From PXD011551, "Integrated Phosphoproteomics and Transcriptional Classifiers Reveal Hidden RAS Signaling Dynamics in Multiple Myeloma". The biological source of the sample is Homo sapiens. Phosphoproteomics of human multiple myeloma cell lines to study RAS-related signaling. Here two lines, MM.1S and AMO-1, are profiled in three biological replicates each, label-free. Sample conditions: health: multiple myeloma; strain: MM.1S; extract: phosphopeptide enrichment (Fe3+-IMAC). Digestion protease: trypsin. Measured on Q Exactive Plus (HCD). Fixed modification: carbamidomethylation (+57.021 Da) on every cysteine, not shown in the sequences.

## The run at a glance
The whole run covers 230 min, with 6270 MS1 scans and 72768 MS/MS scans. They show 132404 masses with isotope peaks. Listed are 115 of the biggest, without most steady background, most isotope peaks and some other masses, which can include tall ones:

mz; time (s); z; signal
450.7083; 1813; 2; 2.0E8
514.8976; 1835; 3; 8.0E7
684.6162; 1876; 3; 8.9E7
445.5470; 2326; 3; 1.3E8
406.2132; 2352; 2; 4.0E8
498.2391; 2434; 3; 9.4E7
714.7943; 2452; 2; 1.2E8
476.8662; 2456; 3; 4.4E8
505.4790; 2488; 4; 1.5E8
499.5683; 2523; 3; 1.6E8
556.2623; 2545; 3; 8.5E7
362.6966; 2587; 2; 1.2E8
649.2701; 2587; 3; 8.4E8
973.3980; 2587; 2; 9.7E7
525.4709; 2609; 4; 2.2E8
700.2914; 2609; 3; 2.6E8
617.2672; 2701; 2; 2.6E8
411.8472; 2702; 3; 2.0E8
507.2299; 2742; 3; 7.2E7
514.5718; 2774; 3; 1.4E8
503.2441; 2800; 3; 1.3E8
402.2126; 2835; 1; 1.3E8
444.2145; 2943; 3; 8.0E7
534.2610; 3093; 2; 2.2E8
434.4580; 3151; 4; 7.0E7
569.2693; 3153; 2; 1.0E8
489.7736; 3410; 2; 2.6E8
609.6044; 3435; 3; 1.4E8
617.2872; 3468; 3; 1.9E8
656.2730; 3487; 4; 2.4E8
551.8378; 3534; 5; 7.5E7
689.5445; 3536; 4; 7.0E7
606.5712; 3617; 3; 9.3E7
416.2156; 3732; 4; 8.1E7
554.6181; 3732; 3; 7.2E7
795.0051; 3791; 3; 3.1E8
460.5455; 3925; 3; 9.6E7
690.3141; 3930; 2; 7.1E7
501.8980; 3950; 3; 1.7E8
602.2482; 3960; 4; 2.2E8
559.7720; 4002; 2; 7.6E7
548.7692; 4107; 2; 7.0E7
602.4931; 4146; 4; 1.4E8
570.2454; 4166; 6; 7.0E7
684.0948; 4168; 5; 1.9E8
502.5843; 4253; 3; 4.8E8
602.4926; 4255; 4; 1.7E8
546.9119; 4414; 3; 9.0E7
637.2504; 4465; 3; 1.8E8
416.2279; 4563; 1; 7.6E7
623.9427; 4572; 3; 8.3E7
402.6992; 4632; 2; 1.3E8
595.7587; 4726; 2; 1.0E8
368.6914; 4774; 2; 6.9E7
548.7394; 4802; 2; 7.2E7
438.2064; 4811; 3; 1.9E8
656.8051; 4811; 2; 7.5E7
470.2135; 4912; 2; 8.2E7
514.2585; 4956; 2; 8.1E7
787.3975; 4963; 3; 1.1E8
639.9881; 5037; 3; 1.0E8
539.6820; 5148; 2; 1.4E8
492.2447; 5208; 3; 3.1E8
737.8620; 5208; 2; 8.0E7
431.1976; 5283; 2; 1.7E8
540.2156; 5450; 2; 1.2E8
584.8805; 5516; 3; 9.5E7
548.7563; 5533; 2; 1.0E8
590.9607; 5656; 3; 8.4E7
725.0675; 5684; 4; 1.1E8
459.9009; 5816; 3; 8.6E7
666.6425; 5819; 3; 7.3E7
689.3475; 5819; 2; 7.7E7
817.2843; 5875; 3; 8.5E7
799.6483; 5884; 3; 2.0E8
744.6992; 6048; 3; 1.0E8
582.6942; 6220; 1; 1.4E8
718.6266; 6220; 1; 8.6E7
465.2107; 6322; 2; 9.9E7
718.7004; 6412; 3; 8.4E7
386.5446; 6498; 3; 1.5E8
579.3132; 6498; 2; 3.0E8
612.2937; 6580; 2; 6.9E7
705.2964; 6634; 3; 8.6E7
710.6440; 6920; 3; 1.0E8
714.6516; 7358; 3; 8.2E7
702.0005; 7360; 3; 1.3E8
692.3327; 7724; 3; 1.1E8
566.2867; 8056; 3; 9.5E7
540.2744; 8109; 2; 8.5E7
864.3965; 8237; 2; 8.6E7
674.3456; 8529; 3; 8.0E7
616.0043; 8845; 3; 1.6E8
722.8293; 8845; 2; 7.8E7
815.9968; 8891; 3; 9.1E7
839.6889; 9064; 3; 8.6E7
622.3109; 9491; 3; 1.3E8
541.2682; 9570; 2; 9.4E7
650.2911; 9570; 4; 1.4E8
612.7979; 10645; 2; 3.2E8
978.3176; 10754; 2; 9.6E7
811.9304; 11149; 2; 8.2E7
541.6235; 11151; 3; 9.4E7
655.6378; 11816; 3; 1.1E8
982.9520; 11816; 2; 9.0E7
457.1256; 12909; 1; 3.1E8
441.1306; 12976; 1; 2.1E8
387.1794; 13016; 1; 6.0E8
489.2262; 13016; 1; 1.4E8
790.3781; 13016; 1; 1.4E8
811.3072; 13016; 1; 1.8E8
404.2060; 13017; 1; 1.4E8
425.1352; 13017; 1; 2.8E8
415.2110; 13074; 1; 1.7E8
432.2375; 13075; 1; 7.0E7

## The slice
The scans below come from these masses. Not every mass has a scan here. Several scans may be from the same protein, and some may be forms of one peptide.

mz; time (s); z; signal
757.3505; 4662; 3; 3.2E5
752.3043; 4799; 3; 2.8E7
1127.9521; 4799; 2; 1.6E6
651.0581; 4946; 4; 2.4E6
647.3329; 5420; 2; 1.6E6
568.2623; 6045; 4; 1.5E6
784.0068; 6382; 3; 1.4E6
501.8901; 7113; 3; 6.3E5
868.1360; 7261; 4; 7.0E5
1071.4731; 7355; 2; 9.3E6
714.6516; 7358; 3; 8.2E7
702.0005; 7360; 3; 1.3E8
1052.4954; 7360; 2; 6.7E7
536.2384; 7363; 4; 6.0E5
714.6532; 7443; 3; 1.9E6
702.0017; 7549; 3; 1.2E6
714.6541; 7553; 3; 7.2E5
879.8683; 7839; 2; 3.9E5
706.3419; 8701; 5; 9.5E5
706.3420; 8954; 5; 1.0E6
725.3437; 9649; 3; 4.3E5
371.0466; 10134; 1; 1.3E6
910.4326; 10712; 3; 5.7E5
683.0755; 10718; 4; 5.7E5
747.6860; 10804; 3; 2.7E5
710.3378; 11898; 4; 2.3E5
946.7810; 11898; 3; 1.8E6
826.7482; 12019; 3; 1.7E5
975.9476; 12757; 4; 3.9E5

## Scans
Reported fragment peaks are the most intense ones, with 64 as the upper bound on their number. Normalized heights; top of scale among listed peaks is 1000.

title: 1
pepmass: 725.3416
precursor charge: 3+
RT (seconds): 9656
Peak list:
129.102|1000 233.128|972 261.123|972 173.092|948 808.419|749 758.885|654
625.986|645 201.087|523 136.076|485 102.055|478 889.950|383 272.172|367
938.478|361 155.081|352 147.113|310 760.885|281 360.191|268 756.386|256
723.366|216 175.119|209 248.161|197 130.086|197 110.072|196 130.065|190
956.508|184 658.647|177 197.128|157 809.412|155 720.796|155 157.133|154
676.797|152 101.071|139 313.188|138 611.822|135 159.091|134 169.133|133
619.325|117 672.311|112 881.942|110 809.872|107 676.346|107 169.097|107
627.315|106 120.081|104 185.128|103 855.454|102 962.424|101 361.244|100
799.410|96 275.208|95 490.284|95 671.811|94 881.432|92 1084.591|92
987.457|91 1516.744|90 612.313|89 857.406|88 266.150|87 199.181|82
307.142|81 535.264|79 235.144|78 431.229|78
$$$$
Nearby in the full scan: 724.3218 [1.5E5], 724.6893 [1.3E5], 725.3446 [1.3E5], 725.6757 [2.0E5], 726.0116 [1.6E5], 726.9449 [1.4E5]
What each peak is: 147.113 [y1], 248.161 [y2], 361.244 [y3], 490.284 [y4], 619.325 [y5], 756.386 [y6], 855.454 [y7], 956.508 [y8], 1084.591 [y9], 857.406 [y14^2], 987.457 [y16^2], 658.647 [y16^3], 201.087 [b2], 129.102 [y1-H2O], 130.086 [y1-NH3], 938.478 [y8-H2O], 723.366 [y12-H3PO4^2], 1516.744 [y13-H3PO4], 758.885 [y13-H3PO4^2], 808.419 [y14-H3PO4^2], 889.950 [y15-H3PO4^2], 173.092 [a2], 233.128 [int(PY-CO)], 261.123 [int(PY)], 360.191 [int(PYV)], 431.229 [int(PYVA)], 102.055 [imm E], 110.072 [imm H], 136.076 [imm Y]
Proposed sequence: AEPYVAS[Phospho]EYKTVHEELTK 0.99
Protein: Dedicator of cytokinesis protein 9 (DOCK9, Q9BZ29)

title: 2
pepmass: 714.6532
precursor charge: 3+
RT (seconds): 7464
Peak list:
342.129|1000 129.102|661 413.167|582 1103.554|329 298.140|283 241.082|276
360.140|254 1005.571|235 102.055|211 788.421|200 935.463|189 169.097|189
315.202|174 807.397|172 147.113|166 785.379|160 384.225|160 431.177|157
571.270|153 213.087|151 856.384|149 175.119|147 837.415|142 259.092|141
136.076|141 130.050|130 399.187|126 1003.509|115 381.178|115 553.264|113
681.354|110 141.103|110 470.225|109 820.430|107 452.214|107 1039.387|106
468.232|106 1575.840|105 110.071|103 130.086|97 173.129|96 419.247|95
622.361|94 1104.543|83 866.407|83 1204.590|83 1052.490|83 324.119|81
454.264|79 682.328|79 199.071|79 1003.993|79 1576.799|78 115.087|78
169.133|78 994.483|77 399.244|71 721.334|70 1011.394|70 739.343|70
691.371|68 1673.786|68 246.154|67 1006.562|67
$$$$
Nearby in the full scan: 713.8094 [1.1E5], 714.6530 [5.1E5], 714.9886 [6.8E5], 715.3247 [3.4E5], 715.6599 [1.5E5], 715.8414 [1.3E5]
What each peak is: 147.113 [y1], 315.202 [y3], 739.343 [y6], 935.463 [y8], 468.232 [y8^2], 1103.554 [y10], 1204.590 [y11], 1673.786 [y16], 837.415 [y16^2], 1039.387 [b10], 129.102 [y1-H2O], 130.086 [y1-NH3], 384.225 [y4-H3PO4], 721.334 [y6-H2O], 419.247 [y8-H3PO4^2], 1005.571 [y10-H3PO4], 1575.840 [y16-H3PO4], 788.421 [y16-H3PO4^2], 199.071 [b2-H3PO4], 298.140 [int(PAE)], 399.187 [int(ETAP)], 454.264 [int(PVEK)], 470.225 [int(PAETA)], 571.270 [int(PAETAT)], 102.055 [imm E]
Proposed sequence: S[Phospho]ETAPAETATPAPVEKS[Phospho]PAK 0.80 / SET[Phospho]APAETATPAPVEKS[Phospho]PAK 0.10
The fragments leave the site open.
Protein: Histone H1.5 (H1-5, P16401)

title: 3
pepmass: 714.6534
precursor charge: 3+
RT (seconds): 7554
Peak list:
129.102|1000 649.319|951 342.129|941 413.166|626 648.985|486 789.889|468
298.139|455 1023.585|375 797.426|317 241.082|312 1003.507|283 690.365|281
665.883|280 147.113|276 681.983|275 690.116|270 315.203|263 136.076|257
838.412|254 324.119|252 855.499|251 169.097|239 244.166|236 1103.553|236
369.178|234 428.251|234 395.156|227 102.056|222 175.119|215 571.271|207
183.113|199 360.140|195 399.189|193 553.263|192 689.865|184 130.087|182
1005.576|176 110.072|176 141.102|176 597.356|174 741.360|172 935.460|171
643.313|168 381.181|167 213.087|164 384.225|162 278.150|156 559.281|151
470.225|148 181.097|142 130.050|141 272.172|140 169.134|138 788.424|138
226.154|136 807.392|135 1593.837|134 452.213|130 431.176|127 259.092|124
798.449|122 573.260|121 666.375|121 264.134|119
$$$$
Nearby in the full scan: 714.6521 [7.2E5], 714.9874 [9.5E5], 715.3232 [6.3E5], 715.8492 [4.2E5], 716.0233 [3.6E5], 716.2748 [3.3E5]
What each peak is: 147.113 [y1], 315.203 [y3], 838.412 [y7], 935.460 [y8], 1103.553 [y10], 129.102 [y1-H2O], 130.087 [y1-NH3], 384.225 [y4-H3PO4], 1005.576 [y10-H3PO4], 788.424 [y16-H3PO4^2], 102.056 [imm E]
Proposed sequence: S[Phospho]ETAPAETATPAPVEKS[Phospho]PAK 0.25 / S[Phospho]ETAPAETAT[Phospho]PAPVEKSPAK 0.25 / S[Phospho]ET[Phospho]APAETATPAPVEKSPAK 0.10 / SET[Phospho]APAETAT[Phospho]PAPVEKSPAK 0.10 / something else 0.30
The fragments leave the site open.
Protein: Histone H1.5 (H1-5, P16401), if the peptide is right

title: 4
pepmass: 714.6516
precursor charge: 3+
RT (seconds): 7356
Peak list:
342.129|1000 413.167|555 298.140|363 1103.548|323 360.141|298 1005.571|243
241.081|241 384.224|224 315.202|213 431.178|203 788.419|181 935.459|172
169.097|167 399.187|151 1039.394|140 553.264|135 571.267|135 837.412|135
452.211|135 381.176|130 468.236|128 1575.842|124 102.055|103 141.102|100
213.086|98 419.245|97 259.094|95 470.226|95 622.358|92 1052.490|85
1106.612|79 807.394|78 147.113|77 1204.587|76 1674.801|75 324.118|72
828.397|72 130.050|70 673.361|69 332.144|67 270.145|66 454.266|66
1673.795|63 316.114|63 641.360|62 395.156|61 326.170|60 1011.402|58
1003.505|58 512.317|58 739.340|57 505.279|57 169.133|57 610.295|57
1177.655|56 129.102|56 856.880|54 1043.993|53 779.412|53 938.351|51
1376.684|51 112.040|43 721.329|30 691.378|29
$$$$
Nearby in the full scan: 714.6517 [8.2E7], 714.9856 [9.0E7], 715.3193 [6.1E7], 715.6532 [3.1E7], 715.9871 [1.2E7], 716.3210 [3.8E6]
What each peak is: 147.113 [y1], 315.202 [y3], 610.295 [y5], 739.340 [y6], 935.459 [y8], 468.236 [y8^2], 1103.548 [y10], 1204.587 [y11], 1376.684 [y13], 1673.795 [y16], 837.412 [y16^2], 938.351 [b9], 1039.394 [b10], 129.102 [y1-H2O], 384.224 [y4-H3PO4], 512.317 [y5-H3PO4], 641.360 [y6-H3PO4], 721.329 [y6-H2O], 419.245 [y8-H3PO4^2], 1005.571 [y10-H3PO4], 1106.612 [y11-H3PO4], 1177.655 [y12-H3PO4], 1575.842 [y16-H3PO4], 788.419 [y16-H3PO4^2], 828.397 [y16-H2O^2], 1011.402 [a10], 270.145 [int(TAP)], 298.140 [int(PAE)], 326.170 [int(PVE)], 399.187 [int(ETAP)], 454.266 [int(PVEK)], 470.226 [int(PAETA)], 622.358 [int(PAPVEK)], 102.055 [imm E], 1674.801 [y16 M+1]
Proposed sequence: S[Phospho]ETAPAETATPAPVEKS[Phospho]PAK 0.85 / SET[Phospho]APAETATPAPVEKS[Phospho]PAK 0.15
The fragments leave the site open.
Protein: Histone H1.5 (H1-5, P16401)

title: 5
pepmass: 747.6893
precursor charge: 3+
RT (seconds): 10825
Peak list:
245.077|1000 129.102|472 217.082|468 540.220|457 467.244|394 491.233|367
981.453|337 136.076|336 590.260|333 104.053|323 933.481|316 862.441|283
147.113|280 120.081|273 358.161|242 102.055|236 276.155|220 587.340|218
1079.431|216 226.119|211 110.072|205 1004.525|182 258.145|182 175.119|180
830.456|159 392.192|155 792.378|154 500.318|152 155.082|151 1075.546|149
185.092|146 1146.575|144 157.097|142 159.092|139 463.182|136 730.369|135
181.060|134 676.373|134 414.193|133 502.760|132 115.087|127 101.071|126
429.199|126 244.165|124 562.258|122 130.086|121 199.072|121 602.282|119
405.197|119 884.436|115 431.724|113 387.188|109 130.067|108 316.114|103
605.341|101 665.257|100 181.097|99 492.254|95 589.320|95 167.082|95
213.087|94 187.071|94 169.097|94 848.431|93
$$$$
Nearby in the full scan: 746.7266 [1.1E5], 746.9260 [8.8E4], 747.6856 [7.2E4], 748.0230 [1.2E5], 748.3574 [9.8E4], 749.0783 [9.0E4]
What each peak is: 147.113 [y1], 276.155 [y2], 405.197 [y3], 589.320 [y5], 830.456 [y8], 245.077 [b2], 358.161 [b3], 429.199 [b4], 129.102 [y1-H2O], 130.086 [y1-NH3], 258.145 [y2-H2O], 130.067 [y2-NH3^2], 387.188 [y3-H2O], 217.082 [a2], 316.114 [int(ADE)], 102.055 [imm E]
Proposed sequence: DELADEIANSS[Phospho]GKGALALEEK isolated at M+1 0.50 / DELADEIANS[Phospho]SGKGALALEEK isolated at M+1 0.40
The fragments leave the site open.
Protein: Myosin-9 (MYH9, P35579)

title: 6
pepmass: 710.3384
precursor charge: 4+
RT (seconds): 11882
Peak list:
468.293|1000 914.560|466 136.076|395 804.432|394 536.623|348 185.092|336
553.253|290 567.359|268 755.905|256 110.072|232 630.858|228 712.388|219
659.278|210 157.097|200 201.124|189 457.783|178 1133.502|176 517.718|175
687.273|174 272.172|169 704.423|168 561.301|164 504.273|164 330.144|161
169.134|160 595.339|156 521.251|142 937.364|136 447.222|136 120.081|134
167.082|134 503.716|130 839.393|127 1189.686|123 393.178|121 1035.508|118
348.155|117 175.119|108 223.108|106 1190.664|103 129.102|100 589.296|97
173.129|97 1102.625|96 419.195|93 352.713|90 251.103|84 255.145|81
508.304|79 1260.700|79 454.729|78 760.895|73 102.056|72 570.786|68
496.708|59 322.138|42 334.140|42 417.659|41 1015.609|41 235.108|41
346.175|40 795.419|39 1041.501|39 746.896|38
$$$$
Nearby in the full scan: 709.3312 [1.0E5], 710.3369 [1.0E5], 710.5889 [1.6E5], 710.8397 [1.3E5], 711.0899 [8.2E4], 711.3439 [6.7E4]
What each peak is: 175.119 [y1], 272.172 [y2], 468.293 [y4], 567.359 [y5], 704.423 [y6], 352.713 [y6^2], 914.560 [y8], 457.783 [y8^2], 1015.609 [y9], 508.304 [y9^2], 595.339 [y11^2], 1260.700 [y12], 630.858 [y12^2], 712.388 [y13^2], 755.905 [y14^2], 504.273 [y14^3], 804.432 [y15^2], 536.623 [y15^3], 201.124 [b2], 255.145 [y2-NH3], 746.896 [y14-H2O^2], 795.419 [y15-H2O^2], 1041.501 [y19-H2O^2], 346.175 [b3-H2O], 447.222 [b4-H3PO4], 937.364 [b8-H3PO4], 1133.502 [b10-H3PO4], 173.129 [a2], 157.097 [int(PS-CO)], 167.082 [int(PS-H2O)], 185.092 [int(PS)], 223.108 [int(SY-CO)], 235.108 [int(YA)], 251.103 [int(SY)], 322.138 [int(SYA)], 330.144 [int(PSY-H2O)], 348.155 [int(PSY)], 419.195 [int(PSYA)], 687.273 [int(PPES[Phospho]PV)], 102.056 [imm E], 110.072 [imm H], 136.076 [imm Y]
Proposed sequence: ISYT[Phospho]PPES[Phospho]PVPSYASSTPLHVPVPR 0.95
Protein: Transcription factor ETV6 (ETV6, P41212)

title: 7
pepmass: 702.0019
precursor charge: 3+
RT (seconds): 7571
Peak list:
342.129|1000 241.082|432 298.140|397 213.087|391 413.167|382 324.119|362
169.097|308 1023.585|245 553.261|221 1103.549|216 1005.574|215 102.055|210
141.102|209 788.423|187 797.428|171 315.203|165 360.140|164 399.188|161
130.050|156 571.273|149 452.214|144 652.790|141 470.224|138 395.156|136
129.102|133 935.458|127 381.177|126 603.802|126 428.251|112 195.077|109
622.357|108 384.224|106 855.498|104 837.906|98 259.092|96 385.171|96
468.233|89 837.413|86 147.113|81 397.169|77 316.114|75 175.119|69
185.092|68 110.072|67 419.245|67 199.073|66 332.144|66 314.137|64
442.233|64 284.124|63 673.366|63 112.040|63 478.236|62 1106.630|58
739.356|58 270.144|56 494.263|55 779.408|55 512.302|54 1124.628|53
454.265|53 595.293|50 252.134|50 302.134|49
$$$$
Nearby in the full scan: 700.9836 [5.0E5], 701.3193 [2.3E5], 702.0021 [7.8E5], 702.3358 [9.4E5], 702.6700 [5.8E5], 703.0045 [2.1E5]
Relative to scan 4, the neutral mass is about 37.95 Da lighter. Shared peaks include scan 4's y1, y3, y8, y8^2, y10 and y16^2.
What each peak is: 147.113 [y1], 315.203 [y3], 935.458 [y8], 468.233 [y8^2], 1103.549 [y10], 837.413 [y16^2], 130.050 [b1], 259.092 [b2], 360.140 [b3], 129.102 [y1-H2O], 384.224 [y4-H3PO4], 419.245 [y8-H3PO4^2], 1005.574 [y10-H3PO4], 788.423 [y16-H3PO4^2], 241.082 [b2-H2O], 342.129 [b3-H2O], 413.167 [b4-H2O], 102.055 [a1], 332.144 [a3], 141.102 [int(AP-CO)], 169.097 [int(AP)], 252.134 [int(TAP-H2O)], 270.144 [int(TAP)], 284.124 [int(ETA-H2O)], 298.140 [int(PAE)], 302.134 [int(ETA)], 399.188 [int(ETAP)], 454.265 [int(PVEK)], 470.224 [int(PAETA)], 494.263 [int(PAPVE)], 571.273 [int(PAETAT)], 622.357 [int(PAPVEK)]
Proposed sequence: [Acetyl]-SETAPAETATPAPVEKS[Phospho]PAK 0.98
Protein: Histone H1.5 (H1-5, P16401)

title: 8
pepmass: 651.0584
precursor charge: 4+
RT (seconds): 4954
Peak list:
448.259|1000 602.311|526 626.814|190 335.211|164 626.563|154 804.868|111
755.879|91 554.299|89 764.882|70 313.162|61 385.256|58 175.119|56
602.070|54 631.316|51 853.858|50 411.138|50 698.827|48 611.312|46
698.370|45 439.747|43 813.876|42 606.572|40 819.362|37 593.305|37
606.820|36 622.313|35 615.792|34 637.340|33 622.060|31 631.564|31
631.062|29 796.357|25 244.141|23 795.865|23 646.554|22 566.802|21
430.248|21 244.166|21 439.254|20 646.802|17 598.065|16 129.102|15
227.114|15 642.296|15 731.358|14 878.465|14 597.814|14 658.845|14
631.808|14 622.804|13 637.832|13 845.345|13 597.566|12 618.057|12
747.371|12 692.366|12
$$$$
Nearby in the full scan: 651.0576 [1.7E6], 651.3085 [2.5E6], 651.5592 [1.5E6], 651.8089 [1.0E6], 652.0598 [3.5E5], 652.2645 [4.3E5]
What each peak is: 175.119 [y1], 385.256 [y3], 335.211 [y5^2], 448.259 [y7^2], 554.299 [y9^2], 244.141 [b2], 411.138 [b3], 615.792 [b10^2], 853.858 [b14^2], 439.254 [y7-H2O^2], 439.747 [y7-NH3^2], 637.340 [y11-H3PO4^2], 227.114 [b2-NH3], 313.162 [b3-H3PO4], 566.802 [b10-H3PO4^2], 698.827 [b12-H3PO4^2], 804.868 [b14-H3PO4^2], 845.345 [b14-NH3^2], 626.563 [prec-H3PO4^4], 646.554 [prec-H2O^4], 646.802 [prec-NH3^4], 626.814 [prec-H3PO4^4 M+1]
Proposed sequence: SRS[Phospho]PITTNHRPS[Phospho]PDPEQRPLR 0.85 / something else 0.15
Protein: Transcription factor ETV6 (ETV6, P41212)

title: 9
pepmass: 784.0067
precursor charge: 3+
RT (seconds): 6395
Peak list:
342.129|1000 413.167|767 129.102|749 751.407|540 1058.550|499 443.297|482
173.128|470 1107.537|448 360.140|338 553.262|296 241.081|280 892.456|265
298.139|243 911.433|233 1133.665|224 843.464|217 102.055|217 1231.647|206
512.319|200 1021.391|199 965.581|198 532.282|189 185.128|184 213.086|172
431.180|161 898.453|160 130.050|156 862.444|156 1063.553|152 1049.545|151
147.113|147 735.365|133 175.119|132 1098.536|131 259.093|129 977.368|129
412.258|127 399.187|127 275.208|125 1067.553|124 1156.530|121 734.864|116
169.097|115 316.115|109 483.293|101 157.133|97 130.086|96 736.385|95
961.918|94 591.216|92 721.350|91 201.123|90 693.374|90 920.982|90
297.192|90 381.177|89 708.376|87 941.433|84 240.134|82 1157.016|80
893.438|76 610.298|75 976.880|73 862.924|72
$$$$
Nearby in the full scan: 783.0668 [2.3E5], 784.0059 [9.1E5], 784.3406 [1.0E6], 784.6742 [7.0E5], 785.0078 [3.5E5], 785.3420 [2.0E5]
What each peak is: 147.113 [y1], 275.208 [y2], 443.297 [y4], 610.298 [y5], 1063.553 [y9], 532.282 [y9^2], 1231.647 [y11], 941.433 [y17^2], 129.102 [y1-H2O], 130.086 [y1-NH3], 512.319 [y5-H3PO4], 965.581 [y9-H3PO4], 483.293 [y9-H3PO4^2], 1133.665 [y11-H3PO4], 892.456 [y17-H3PO4^2], 1021.391 [b10-H3PO4], 240.134 [int(APA)], 297.192 [int(PAK)], 298.139 [int(PAE)], 399.187 [int(ETAP)], 102.055 [imm E]
Proposed sequence: S[Phospho]ETAPAETAT[Phospho]PAPVEKS[Phospho]PAKK 0.70 / SET[Phospho]APAETAT[Phospho]PAPVEKS[Phospho]PAKK 0.10 / S[Phospho]ETAPAET[Phospho]ATPAPVEKS[Phospho]PAKK 0.10 / something else 0.10
The fragments leave the site open.
Protein: Histone H1.5 (H1-5, P16401)

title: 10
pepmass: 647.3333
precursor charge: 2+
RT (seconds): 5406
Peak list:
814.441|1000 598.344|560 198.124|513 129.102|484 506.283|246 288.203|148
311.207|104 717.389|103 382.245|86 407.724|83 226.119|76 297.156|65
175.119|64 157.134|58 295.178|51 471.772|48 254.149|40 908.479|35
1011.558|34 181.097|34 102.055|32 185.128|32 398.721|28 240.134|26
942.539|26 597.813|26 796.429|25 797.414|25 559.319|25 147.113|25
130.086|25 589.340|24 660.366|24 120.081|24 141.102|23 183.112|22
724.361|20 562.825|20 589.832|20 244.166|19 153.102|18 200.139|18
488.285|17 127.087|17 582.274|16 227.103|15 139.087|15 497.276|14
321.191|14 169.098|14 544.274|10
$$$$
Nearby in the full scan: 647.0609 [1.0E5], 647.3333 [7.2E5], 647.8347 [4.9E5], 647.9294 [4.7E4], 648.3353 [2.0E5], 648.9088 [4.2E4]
What each peak is: 175.119 [y1], 288.203 [y2], 488.285 [y4], 559.319 [y5], 660.366 [y6], 717.389 [y7], 814.441 [y8], 407.724 [y8^2], 942.539 [y9], 471.772 [y9^2], 185.128 [b2], 796.429 [y8-H2O], 797.414 [y8-NH3], 398.721 [y8-H2O^2], 1011.558 [y10-H3PO4], 506.283 [y10-H3PO4^2], 562.825 [y11-H3PO4^2], 254.149 [b3-H3PO4], 382.245 [b4-H3PO4], 908.479 [b10-H3PO4], 157.134 [a2], 598.344 [prec-H3PO4^2], 102.055 [imm E]
Proposed sequence: ALS[Phospho]KPGTAAELR 0.99
Protein: Dedicator of cytokinesis protein 9 (DOCK9, Q9BZ29)

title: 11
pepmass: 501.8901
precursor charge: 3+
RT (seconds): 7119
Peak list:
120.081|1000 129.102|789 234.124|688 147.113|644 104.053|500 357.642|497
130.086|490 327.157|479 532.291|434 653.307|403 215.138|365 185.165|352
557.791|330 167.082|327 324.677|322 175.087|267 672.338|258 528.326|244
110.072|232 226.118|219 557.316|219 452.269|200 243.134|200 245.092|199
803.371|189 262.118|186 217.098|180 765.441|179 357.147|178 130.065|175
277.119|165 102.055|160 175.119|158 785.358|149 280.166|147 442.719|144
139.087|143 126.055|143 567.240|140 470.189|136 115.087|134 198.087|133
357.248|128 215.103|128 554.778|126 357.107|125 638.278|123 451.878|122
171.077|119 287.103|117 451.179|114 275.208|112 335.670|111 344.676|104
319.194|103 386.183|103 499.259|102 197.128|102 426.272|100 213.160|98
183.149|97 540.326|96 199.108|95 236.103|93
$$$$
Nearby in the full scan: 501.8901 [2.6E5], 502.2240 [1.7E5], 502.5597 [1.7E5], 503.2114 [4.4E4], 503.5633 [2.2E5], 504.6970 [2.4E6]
What each peak is: 147.113 [y1], 275.208 [y2], 532.291 [y4], 451.179 [y7^2], 262.118 [b2], 129.102 [y1-H2O], 130.086 [y1-NH3], 344.676 [y6-H3PO4^2], 803.371 [y7-H3PO4], 245.092 [b2-NH3], 234.124 [a2], 386.183 [int(PCK)], 102.055 [imm E], 120.081 [imm F]
Proposed sequence: NFELVDSS[Phospho]PCKK 0.55 / NFELVDS[Phospho]SPCKK 0.45
The fragments leave the site open.
Protein: Serine/threonine-protein kinase greatwall (MASTL, Q96GX5)

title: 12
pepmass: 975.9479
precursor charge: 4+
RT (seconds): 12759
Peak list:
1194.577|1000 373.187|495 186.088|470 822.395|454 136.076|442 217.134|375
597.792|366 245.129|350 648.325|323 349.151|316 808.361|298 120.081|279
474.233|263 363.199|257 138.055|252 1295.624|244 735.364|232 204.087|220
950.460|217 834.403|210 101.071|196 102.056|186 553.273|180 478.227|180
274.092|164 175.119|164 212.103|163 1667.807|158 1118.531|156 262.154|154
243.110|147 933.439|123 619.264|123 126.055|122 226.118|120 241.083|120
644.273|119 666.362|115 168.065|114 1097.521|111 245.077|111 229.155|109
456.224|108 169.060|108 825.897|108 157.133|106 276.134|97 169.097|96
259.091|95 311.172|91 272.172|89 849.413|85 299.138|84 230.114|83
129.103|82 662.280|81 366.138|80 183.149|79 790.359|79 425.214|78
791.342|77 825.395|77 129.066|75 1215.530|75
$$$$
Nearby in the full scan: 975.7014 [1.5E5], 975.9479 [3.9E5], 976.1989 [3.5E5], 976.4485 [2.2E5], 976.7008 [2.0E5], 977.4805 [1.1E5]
What each peak is: 175.119 [y1], 262.154 [y2], 363.199 [y3], 478.227 [y4], 735.364 [y7], 822.395 [y8], 950.460 [y9], 1097.521 [y10], 1194.577 [y11], 597.792 [y11^2], 1295.624 [y12], 1667.807 [y15], 834.403 [y15^2], 186.088 [b2], 349.151 [b3], 825.395 [y15-H2O^2], 825.897 [y15-NH3^2], 169.060 [b2-NH3], 808.361 [b8-H3PO4], 1118.531 [b11-H3PO4], 212.103 [int(PN)], 217.134 [int(PF-CO)], 230.114 [int(QT)], 243.110 [int(NQ)], 245.129 [int(PF)], 276.134 [int(FQ)], 311.172 [int(PNV)], 373.187 [int(PFQ)], 425.214 [int(PNVN)], 456.224 [int(NVNQ)], 474.233 [int(PFQT)], 553.273 [int(PNVNQ)], 666.362 [int(PNVNQI)], 101.071 [imm Q], 120.081 [imm F], 136.076 [imm Y]
Proposed sequence: GQYYGGS[Phospho]LPNVNQIGSGTMDLPFQTPFQSSGLDTSR isolated at M+1 0.80 / something else 0.20
Protein: CREB-regulated transcription coactivator 1 (CRTC1, Q6UUV9), if the peptide is right

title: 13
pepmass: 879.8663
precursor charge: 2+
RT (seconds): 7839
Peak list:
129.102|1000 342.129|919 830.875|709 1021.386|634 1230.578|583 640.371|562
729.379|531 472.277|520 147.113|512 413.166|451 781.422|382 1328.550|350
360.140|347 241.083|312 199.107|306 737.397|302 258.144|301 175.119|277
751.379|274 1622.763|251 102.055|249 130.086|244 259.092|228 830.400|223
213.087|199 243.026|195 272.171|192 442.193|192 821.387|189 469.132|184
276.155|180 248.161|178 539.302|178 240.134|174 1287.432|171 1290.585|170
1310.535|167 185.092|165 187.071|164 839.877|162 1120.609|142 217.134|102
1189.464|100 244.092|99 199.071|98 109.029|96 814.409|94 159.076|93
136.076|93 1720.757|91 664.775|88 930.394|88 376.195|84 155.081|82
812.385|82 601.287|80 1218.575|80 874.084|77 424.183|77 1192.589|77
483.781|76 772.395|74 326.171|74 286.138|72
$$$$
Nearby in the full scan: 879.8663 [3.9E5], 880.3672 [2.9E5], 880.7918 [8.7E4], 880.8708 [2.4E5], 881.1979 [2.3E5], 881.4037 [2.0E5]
Compared with scan 4, this peptide measures about 383.21 Da lighter. Shared peaks include that scan's y1. Moved by the same mass: scan 4's y11 to 821.387 (y7 here), y16 to 1290.585 (y12 here).
What each peak is: 147.113 [y1], 276.155 [y2], 472.277 [y4], 640.371 [y6], 821.387 [y7], 1290.585 [y12], 469.132 [b4], 1287.432 [b12], 129.102 [y1-H2O], 130.086 [y1-NH3], 258.144 [y2-H2O], 199.071 [b2-H3PO4], 1021.386 [b10-H3PO4], 1189.464 [b12-H3PO4], 830.875 [prec-H3PO4^2], 240.134 [int(APA)], 326.171 [int(PVE)], 102.055 [imm E]
Proposed sequence: S[Phospho]ETAPAETAT[Phospho]PAPVEK 0.55 / S[Phospho]ETAPAET[Phospho]ATPAPVEK 0.20 / SET[Phospho]APAETAT[Phospho]PAPVEK 0.15 / SET[Phospho]APAET[Phospho]ATPAPVEK 0.05
The fragments leave the site open.
Protein: Histone H1.5 (H1-5, P16401)

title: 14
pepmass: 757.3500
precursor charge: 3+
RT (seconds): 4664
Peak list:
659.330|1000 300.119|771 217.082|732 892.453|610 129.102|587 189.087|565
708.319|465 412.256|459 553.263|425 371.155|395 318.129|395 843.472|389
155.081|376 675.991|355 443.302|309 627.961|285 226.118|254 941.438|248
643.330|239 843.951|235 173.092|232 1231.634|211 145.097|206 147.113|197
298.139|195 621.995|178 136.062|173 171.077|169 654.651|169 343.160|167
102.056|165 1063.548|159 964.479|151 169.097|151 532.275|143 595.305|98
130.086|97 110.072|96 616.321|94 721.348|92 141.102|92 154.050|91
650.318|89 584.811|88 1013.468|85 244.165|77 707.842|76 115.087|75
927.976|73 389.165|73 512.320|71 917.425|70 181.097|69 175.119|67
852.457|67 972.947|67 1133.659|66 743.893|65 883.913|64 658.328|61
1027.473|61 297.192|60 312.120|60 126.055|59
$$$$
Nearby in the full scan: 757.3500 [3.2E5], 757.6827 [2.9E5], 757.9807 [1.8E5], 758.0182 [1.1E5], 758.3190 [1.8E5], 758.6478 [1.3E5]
Compared with scan 4, this peptide measures about 128.10 Da heavier. Shared peaks include that scan's y1. Moved by the same mass, divided by the ion's charge: that scan's y3 to 443.302 (y4 here), y8 to 1063.548 (y9 here), y8^2 to 532.275 (y9^2 here), y10 to 1231.634 (y11 here).
What each peak is: 147.113 [y1], 443.302 [y4], 1063.548 [y9], 532.275 [y9^2], 1231.634 [y11], 616.321 [y11^2], 941.438 [y17^2], 1027.473 [y19^2], 217.082 [b2], 318.129 [b3], 389.165 [b4], 129.102 [y1-H2O], 130.086 [y1-NH3], 512.320 [y5-H3PO4], 1133.659 [y11-H3PO4], 743.893 [y14-H3PO4^2], 883.913 [y16-H2O^2], 892.453 [y17-H3PO4^2], 927.976 [y18-H3PO4^2], 300.119 [b3-H2O], 371.155 [b4-H2O], 1013.468 [b20-H3PO4^2], 189.087 [a2], 297.192 [int(PAK)], 298.139 [int(PAE)], 102.056 [imm E]
Proposed sequence: SETAPAETAT[Phospho]PAPVEKS[Phospho]PAKK 0.75 / SETAPAET[Phospho]ATPAPVEKS[Phospho]PAKK 0.10
The fragments leave the site open.
Protein: Histone H1.5 (H1-5, P16401)

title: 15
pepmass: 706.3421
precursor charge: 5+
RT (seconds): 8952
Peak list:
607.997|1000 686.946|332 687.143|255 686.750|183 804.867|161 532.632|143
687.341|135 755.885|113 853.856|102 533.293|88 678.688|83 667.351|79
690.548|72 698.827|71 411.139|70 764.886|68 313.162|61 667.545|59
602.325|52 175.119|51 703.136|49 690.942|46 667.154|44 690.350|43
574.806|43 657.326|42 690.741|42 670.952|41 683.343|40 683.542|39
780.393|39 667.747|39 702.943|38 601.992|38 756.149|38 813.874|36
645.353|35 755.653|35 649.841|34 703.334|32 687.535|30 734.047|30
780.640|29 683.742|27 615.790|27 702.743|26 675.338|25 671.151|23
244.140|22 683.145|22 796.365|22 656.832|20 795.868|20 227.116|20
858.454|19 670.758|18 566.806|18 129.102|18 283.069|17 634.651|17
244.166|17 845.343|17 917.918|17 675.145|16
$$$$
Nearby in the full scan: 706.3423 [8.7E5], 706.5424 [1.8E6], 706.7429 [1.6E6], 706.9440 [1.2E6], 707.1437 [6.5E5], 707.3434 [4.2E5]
Relative to scan 8, this peptide measures about 926.47 Da heavier. Recurring here: that scan's b2, b3, b10^2, b14^2 and y1.
What each peak is: 175.119 [y1], 858.454 [y7], 532.632 [y13^3], 607.997 [y15^3], 678.688 [y17^3], 244.140 [b2], 411.139 [b3], 615.790 [b10^2], 853.856 [b14^2], 227.116 [b2-NH3], 313.162 [b3-H3PO4], 566.806 [b10-H3PO4^2], 698.827 [b12-H3PO4^2], 804.867 [b14-H3PO4^2], 845.343 [b14-NH3^2], 917.918 [b16-H3PO4^2], 686.750 [prec-H3PO4^5], 702.743 [prec-H2O^5], 686.946 [prec-H3PO4^5 M+1], 687.143 [prec-H3PO4^5 M+2], 687.341 [prec-H3PO4^5 M+3], 702.943 [prec-H2O^5 M+1]
Proposed sequence: SRS[Phospho]PITTNHRPS[Phospho]PDPEQRPLRSPLDNMIR 0.65 / SRS[Phospho]PITTNHRPSPDPEQRPLRS[Phospho]PLDNMIR 0.15 / something else 0.20
The fragments leave the site open.
Protein: Transcription factor ETV6 (ETV6, P41212)

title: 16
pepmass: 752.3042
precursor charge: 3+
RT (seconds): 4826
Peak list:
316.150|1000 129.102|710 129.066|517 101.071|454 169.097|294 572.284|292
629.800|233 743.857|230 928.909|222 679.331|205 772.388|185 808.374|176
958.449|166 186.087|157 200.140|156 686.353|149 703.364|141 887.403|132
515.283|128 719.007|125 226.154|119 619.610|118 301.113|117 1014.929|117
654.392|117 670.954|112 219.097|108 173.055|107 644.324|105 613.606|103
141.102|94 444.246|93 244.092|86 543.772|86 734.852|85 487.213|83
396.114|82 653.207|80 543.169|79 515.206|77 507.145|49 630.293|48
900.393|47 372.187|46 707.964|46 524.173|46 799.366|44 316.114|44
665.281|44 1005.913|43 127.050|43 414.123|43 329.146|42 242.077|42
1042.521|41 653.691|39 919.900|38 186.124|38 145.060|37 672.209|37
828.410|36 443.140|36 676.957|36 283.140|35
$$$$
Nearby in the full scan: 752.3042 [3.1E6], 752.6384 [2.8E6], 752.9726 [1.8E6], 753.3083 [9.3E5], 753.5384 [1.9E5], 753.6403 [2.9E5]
What each peak is: 219.097 [y2], 316.150 [y3], 444.246 [y4], 515.283 [y5], 644.324 [y6], 772.388 [y8], 887.403 [y9], 958.449 [y10], 543.772 [y11^2], 572.284 [y12^2], 629.800 [y13^2], 679.331 [y14^2], 743.857 [y15^2], 808.374 [y16^2], 129.066 [b2], 186.087 [b3], 301.113 [b4], 734.852 [y15-H2O^2], 799.366 [y16-H2O^2], 900.393 [y18-H3PO4^2], 928.909 [y19-H3PO4^2], 1014.929 [y21-H3PO4^2], 101.071 [a2], 141.102 [int(PA-CO)], 145.060 [int(GD-CO)], 169.097 [int(PA)], 173.055 [int(GD)], 186.124 [int(GK)], 200.140 [int(KA)], 226.154 [int(KP)], 244.092 [int(AGD)], 329.146 [int(GAEA)], 372.187 [int(DGKA)]
Proposed sequence: GAGDGS[Phospho]DEEVDGKADGAEAKPAE 0.99
Protein: Myosin-9 (MYH9, P35579)

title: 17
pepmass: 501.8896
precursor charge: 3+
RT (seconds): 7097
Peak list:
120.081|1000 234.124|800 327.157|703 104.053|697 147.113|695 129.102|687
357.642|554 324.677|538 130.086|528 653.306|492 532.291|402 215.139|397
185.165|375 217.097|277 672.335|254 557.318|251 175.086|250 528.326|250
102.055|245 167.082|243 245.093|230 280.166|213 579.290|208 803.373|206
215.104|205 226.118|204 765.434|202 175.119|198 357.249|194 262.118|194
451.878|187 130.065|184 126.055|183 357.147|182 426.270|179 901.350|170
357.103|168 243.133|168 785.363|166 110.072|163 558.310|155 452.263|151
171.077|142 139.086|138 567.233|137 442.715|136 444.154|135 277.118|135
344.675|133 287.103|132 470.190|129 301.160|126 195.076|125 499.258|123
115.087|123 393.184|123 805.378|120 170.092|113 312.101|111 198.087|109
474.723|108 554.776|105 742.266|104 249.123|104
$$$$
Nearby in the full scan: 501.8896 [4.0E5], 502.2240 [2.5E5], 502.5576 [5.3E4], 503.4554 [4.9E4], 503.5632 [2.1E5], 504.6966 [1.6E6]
What each peak is: 147.113 [y1], 532.291 [y4], 901.350 [y7], 262.118 [b2], 805.378 [b7], 129.102 [y1-H2O], 130.086 [y1-NH3], 301.160 [y5-H3PO4^2], 344.675 [y6-H3PO4^2], 803.373 [y7-H3PO4], 245.093 [b2-NH3], 234.124 [a2], 102.055 [imm E], 120.081 [imm F]
Proposed sequence: NFELVDSS[Phospho]PCKK 0.95
Protein: Serine/threonine-protein kinase greatwall (MASTL, Q96GX5)

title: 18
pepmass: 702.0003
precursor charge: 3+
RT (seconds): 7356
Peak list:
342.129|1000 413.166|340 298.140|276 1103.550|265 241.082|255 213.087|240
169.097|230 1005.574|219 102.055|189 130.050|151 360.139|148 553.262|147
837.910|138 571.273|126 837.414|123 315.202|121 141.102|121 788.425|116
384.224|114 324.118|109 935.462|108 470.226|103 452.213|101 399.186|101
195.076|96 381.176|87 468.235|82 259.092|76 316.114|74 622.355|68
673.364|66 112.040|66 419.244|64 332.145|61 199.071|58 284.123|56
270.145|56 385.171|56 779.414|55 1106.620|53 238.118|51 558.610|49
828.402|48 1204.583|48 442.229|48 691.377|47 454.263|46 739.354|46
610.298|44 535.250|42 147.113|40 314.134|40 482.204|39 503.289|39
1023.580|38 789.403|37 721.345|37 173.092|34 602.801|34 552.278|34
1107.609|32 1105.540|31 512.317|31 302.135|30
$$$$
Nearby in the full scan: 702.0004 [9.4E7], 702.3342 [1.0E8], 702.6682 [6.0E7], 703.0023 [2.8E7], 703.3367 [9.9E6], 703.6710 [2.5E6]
Same precursor as scan 7, but 4 min earlier. Recurring here: that scan's b2, b3, y1, y3, y8, y8^2, y10 and y16^2.
What each peak is: 147.113 [y1], 315.202 [y3], 482.204 [y4], 610.298 [y5], 935.462 [y8], 468.235 [y8^2], 1103.550 [y10], 552.278 [y10^2], 1204.583 [y11], 602.801 [y11^2], 837.414 [y16^2], 130.050 [b1], 259.092 [b2], 360.139 [b3], 384.224 [y4-H3PO4], 512.317 [y5-H3PO4], 419.244 [y8-H3PO4^2], 1005.574 [y10-H3PO4], 503.289 [y10-H3PO4^2], 1106.620 [y11-H3PO4], 788.425 [y16-H3PO4^2], 828.402 [y16-H2O^2], 241.082 [b2-H2O], 342.129 [b3-H2O], 413.166 [b4-H2O], 102.055 [a1], 332.145 [a3], 141.102 [int(AP-CO)], 169.097 [int(AP)], 173.092 [int(TA)], 270.145 [int(TAP)], 284.123 [int(ETA-H2O)], 298.140 [int(PAE)], 302.135 [int(ETA)], 399.186 [int(ETAP)], 454.263 [int(PVEK)], 470.226 [int(PAETA)], 571.273 [int(PAETAT)], 622.355 [int(PAPVEK)], 837.910 [y16^2 M+1]
Proposed sequence: [Acetyl]-SETAPAETATPAPVEKS[Phospho]PAK 0.99
Protein: Histone H1.5 (H1-5, P16401)

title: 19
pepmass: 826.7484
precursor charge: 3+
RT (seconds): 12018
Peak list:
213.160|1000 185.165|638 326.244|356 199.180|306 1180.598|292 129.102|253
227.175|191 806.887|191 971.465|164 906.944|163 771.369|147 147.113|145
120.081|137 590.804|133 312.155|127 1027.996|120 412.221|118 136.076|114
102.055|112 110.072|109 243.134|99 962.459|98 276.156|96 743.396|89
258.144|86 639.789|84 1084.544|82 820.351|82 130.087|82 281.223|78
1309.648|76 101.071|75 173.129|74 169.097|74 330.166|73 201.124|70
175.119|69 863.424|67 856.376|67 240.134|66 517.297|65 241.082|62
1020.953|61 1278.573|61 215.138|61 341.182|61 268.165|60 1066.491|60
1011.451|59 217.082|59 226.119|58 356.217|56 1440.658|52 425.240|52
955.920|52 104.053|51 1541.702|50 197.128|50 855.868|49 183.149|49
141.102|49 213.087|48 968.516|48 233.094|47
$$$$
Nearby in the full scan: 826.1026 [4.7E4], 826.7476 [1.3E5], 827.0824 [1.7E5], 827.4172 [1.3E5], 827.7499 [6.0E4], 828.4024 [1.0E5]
What each peak is: 147.113 [y1], 276.156 [y2], 517.297 [y4], 743.396 [y6], 1066.491 [y8], 1278.573 [y10], 639.789 [y10^2], 820.351 [y13^2], 855.868 [y14^2], 213.160 [b2], 326.244 [b3], 129.102 [y1-H2O], 130.087 [y1-NH3], 258.144 [y2-H2O], 968.516 [y8-H3PO4], 1180.598 [y10-H3PO4], 590.804 [y10-H3PO4^2], 1309.648 [y11-H3PO4], 771.369 [y13-H3PO4^2], 806.887 [y14-H3PO4^2], 863.424 [y15-H3PO4^2], 906.944 [y16-H3PO4^2], 971.465 [y17-H3PO4^2], 1011.451 [y17-H2O^2], 1027.996 [y18-H3PO4^2], 1084.544 [y19-H3PO4^2], 185.165 [a2], 173.129 [int(SL-CO)], 199.180 [int(LL-CO)], 201.124 [int(SL)], 213.087 [int(PD)], 215.138 [int(IE-CO)], 217.082 [int(ES)], 227.175 [int(LL)], 233.094 [int(TM)], 243.134 [int(IE)], 312.155 [int(IES-H2O)], 330.166 [int(IES)], 356.217 [int(LIE)], 101.071 [imm Q], 102.055 [imm E], 104.053 [imm M], 856.376 [y14^2 M+1]
Proposed sequence: VLLIESLATMEPDS[Phospho]RPELQEK 0.99
Protein: Proteasome adapter and scaffold protein ECM29 (ECPAS, Q5VYK3)

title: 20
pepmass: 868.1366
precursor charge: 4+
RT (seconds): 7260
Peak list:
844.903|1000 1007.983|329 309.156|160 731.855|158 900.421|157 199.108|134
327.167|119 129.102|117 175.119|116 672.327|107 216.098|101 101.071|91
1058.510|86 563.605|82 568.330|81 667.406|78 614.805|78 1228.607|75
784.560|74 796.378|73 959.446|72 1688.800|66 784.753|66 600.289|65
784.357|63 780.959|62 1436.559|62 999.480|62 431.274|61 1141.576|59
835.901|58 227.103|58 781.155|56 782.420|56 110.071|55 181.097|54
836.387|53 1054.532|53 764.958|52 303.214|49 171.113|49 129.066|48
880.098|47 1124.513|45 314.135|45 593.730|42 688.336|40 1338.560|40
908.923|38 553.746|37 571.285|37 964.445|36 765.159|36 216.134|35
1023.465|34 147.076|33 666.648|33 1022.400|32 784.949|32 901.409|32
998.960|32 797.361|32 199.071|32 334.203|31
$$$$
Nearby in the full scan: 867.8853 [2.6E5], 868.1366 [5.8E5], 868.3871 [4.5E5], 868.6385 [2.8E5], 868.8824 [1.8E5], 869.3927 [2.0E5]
What each peak is: 175.119 [y1], 303.214 [y2], 431.274 [y3], 568.330 [y4], 667.406 [y5], 334.203 [y5^2], 782.420 [y6], 1054.532 [y9], 1141.576 [y10], 571.285 [y10^2], 1228.607 [y11], 614.805 [y11^2], 688.336 [y12^2], 731.855 [y13^2], 796.378 [y14^2], 1688.800 [y15], 844.903 [y15^2], 563.605 [y15^3], 908.923 [y16^2], 959.446 [y17^2], 1007.983 [y18^2], 672.327 [y18^3], 1058.510 [y19^2], 216.098 [b2], 835.901 [y15-H2O^2], 836.387 [y15-NH3^2], 900.421 [y16-NH3^2], 998.960 [y18-H2O^2], 999.480 [y18-NH3^2], 199.071 [b2-NH3], 1023.465 [b10-H3PO4], 1124.513 [b11-H3PO4], 1436.559 [b13-H2O], 171.113 [int(TP-CO)], 181.097 [int(TP-H2O)], 199.108 [int(TP)], 227.103 [int(PE)], 309.156 [int(PTQ-H2O)], 314.135 [int(PES)], 327.167 [int(PTQ)], 101.071 [imm Q], 110.071 [imm H]
Proposed sequence: TNSDSALHQS[Phospho]TMTPTQPESFSSGSQDVHQKR isolated at M+1 0.30 / TNSDS[Phospho]ALHQSTMTPTQPESFSSGSQDVHQKR isolated at M+1 0.30 / TNS[Phospho]DSALHQSTMTPTQPESFSSGSQDVHQKR isolated at M+1 0.30 / TNSDSALHQST[Phospho]MTPTQPESFSSGSQDVHQKR isolated at M+1 0.10
The fragments leave the site open.
Protein: CREB-regulated transcription coactivator 1 (CRTC1, Q6UUV9)

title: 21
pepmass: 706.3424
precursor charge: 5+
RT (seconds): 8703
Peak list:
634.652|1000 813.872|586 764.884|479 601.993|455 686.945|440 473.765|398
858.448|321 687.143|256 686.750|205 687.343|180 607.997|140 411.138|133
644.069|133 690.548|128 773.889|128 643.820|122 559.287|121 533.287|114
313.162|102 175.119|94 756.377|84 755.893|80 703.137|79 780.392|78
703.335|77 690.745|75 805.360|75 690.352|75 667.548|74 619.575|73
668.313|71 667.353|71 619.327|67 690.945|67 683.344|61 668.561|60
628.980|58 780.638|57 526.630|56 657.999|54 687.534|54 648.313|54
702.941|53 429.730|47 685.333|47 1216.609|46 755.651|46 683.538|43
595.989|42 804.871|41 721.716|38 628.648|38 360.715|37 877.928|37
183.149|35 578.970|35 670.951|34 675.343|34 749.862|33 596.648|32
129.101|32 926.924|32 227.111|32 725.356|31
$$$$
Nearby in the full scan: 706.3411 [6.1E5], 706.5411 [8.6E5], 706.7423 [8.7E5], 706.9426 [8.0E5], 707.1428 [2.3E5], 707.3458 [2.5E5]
What each peak is: 175.119 [y1], 533.287 [y4], 648.313 [y5], 858.448 [y7], 429.730 [y7^2], 559.287 [y13^3], 634.652 [y15^3], 411.138 [b3], 813.872 [b14^2], 926.924 [b16^2], 687.343 [y11-H2O^2], 227.111 [b2-NH3], 313.162 [b3-H3PO4], 805.360 [b7-H2O], 764.884 [b14-H3PO4^2], 804.871 [b14-H2O^2], 877.928 [b16-H3PO4^2], 686.750 [prec-H3PO4^5], 702.941 [prec-NH3^5], 686.945 [prec-H3PO4^5 M+1], 687.143 [prec-H3PO4^5 M+2], 703.137 [prec-NH3^5 M+1], 703.335 [prec-NH3^5 M+2]
Proposed sequence: SRS[Phospho]PITTNHRPSPDPEQRPLRS[Phospho]PLDNMIR 0.75 / S[Phospho]RSPITTNHRPSPDPEQRPLRS[Phospho]PLDNMIR 0.10
The fragments leave the site open.
Protein: Transcription factor ETV6 (ETV6, P41212)

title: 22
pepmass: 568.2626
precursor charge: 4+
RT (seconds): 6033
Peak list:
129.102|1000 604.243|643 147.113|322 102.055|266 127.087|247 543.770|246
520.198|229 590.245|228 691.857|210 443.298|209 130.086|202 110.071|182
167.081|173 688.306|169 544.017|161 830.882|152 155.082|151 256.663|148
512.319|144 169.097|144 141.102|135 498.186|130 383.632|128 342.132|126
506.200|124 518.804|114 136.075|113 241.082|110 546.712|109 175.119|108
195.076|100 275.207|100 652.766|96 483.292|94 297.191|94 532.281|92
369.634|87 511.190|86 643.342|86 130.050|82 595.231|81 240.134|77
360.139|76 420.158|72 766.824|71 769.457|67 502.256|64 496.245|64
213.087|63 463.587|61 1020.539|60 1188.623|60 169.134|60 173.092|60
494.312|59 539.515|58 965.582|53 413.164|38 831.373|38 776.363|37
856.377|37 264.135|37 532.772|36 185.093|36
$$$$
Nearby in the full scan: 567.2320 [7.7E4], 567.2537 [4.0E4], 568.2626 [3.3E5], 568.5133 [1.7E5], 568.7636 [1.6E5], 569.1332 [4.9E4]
What each peak is: 147.113 [y1], 275.207 [y2], 443.298 [y4], 532.281 [y9^2], 830.882 [b16^2], 129.102 [y1-H2O], 130.086 [y1-NH3], 512.319 [y5-H3PO4], 256.663 [y5-H3PO4^2], 769.457 [y7-H3PO4], 965.582 [y9-H3PO4], 483.292 [y9-H3PO4^2], 543.770 [prec-H3PO4^4], 240.134 [int(APA)], 297.191 [int(PAK)], 102.055 [imm E], 544.017 [prec-H3PO4^4 M+1]
Proposed sequence: SETAPAETAT[Phospho]PAPVEKS[Phospho]PAKK 0.45 / S[Phospho]ETAPAETATPAPVEKS[Phospho]PAKK 0.20 / SET[Phospho]APAETATPAPVEKS[Phospho]PAKK 0.10 / SETAPAET[Phospho]ATPAPVEKS[Phospho]PAKK 0.10
The fragments leave the site open.
Protein: Histone H1.5 (H1-5, P16401)

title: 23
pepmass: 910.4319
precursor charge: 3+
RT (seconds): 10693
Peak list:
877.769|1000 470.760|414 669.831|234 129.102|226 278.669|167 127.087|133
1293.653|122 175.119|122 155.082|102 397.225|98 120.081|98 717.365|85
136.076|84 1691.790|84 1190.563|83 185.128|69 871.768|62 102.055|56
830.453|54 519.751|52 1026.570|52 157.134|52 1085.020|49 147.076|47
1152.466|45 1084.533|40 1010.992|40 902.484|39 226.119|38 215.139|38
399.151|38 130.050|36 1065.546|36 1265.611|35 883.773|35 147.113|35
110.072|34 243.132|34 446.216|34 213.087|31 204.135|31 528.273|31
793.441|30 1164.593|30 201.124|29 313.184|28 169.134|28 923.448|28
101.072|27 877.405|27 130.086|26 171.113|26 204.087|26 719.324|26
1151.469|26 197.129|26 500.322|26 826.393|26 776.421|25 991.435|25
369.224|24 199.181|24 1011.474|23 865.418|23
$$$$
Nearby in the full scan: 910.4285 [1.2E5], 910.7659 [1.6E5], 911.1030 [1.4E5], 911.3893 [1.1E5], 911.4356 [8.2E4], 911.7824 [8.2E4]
What each peak is: 175.119 [y1], 278.669 [y4^2], 446.216 [y7^2], 519.751 [y8^2], 902.484 [b7], 1065.546 [b8], 1164.593 [b9], 1293.653 [b10], 1691.790 [b14], 313.184 [y5-H3PO4^2], 793.441 [y7-H3PO4], 397.225 [y7-H3PO4^2], 470.760 [y8-H3PO4^2], 528.273 [y9-H3PO4^2], 669.831 [y12-H3PO4^2], 865.418 [y15-H3PO4^2], 199.181 [a2], 877.769 [prec-H3PO4^3], 127.087 [int(PG-CO)], 155.082 [int(PG)], 226.119 [int(PQ)], 399.151 [int(PGED)], 101.072 [imm Q], 102.055 [imm E], 120.081 [imm F], 136.076 [imm Y]
Proposed sequence: LIRDFQEYVEPGEDFPAS[Phospho]PQRR 0.90
Protein: Cytoplasmic dynein 1 light intermediate chain 1 (DYNC1LI1, Q9Y6G9)

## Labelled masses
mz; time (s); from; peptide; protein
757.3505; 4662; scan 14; SETAPAETAT[Phospho]PAPVEKS[Phospho]PAKK (site uncertain); H1-5
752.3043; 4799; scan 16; GAGDGS[Phospho]DEEVDGKADGAEAKPAE; MYH9
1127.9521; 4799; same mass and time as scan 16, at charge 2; GAGDGS[Phospho]DEEVDGKADGAEAKPAE; MYH9
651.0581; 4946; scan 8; SRS[Phospho]PITTNHRPS[Phospho]PDPEQRPLR; ETV6
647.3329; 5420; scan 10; ALS[Phospho]KPGTAAELR; DOCK9
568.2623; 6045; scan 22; SETAPAETAT[Phospho]PAPVEKS[Phospho]PAKK (site uncertain); H1-5
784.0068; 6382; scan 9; S[Phospho]ETAPAETAT[Phospho]PAPVEKS[Phospho]PAKK (site uncertain); H1-5
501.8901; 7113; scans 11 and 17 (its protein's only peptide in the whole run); NFELVDSS[Phospho]PCKK; MASTL (rests on one peptide)
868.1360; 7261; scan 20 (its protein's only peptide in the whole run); TNSDSALHQS[Phospho]TMTPTQPESFSSGSQDVHQKR isolated at M+1 (site uncertain); CRTC1 (rests on one peptide)
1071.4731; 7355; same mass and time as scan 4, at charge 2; S[Phospho]ETAPAETATPAPVEKS[Phospho]PAK (site uncertain); H1-5
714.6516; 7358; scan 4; S[Phospho]ETAPAETATPAPVEKS[Phospho]PAK (site uncertain); H1-5
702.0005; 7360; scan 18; [Acetyl]-SETAPAETATPAPVEKS[Phospho]PAK; H1-5
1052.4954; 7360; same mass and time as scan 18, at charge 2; [Acetyl]-SETAPAETATPAPVEKS[Phospho]PAK; H1-5
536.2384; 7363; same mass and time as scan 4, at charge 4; S[Phospho]ETAPAETATPAPVEKS[Phospho]PAK (site uncertain); H1-5
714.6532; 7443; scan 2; S[Phospho]ETAPAETATPAPVEKS[Phospho]PAK (site uncertain); H1-5
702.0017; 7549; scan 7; [Acetyl]-SETAPAETATPAPVEKS[Phospho]PAK; H1-5
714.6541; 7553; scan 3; S[Phospho]ETAPAETATPAPVEKS[Phospho]PAK (only a guess); H1-5, if the peptide is right
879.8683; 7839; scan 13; S[Phospho]ETAPAETAT[Phospho]PAPVEK (site uncertain); H1-5
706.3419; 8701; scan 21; SRS[Phospho]PITTNHRPSPDPEQRPLRS[Phospho]PLDNMIR (site uncertain); ETV6
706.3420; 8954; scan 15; SRS[Phospho]PITTNHRPS[Phospho]PDPEQRPLRSPLDNMIR (site uncertain); ETV6
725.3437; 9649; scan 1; AEPYVAS[Phospho]EYKTVHEELTK; DOCK9
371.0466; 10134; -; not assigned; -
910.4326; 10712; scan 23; LIRDFQEYVEPGEDFPAS[Phospho]PQRR; DYNC1LI1
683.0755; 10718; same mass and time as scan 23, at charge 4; LIRDFQEYVEPGEDFPAS[Phospho]PQRR; DYNC1LI1
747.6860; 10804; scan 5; DELADEIANSS[Phospho]GKGALALEEK isolated at M+1 (site uncertain); MYH9
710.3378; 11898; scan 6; ISYT[Phospho]PPES[Phospho]PVPSYASSTPLHVPVPR; ETV6
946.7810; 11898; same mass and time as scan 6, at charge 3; ISYT[Phospho]PPES[Phospho]PVPSYASSTPLHVPVPR; ETV6
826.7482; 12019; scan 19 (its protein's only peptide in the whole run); VLLIESLATMEPDS[Phospho]RPELQEK; ECPAS (rests on one peptide)
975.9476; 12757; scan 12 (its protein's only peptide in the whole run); GQYYGGS[Phospho]LPNVNQIGSGTMDLPFQTPFQSSGLDTSR isolated at M+1 (uncertain); CRTC1, if the peptide is right (rests on one peptide)

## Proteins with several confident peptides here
- Scans 1 and 10: 2 peptides of Dedicator of cytokinesis protein 9 (DOCK9, Q9BZ29). These scans cover residues 19-30 and 921-938 of its 2069 residues.
- Scans 2, 4, 7, 9, 13, 14, 18 and 22: 3 peptides of Histone H1.5 (H1-5, P16401). These scans cover residues 2-22 of its 226 residues. Scan 3 may belong here too.
- Scans 5 and 16: 2 peptides of Myosin-9 (MYH9, P35579). These scans cover residues 1704-1724 and 1938-1960 of its 1960 residues.
- Scans 6, 8, 15 and 21: 3 peptides of Transcription factor ETV6 (ETV6, P41212). These scans cover residues 15-39 and 182-210 of its 452 residues.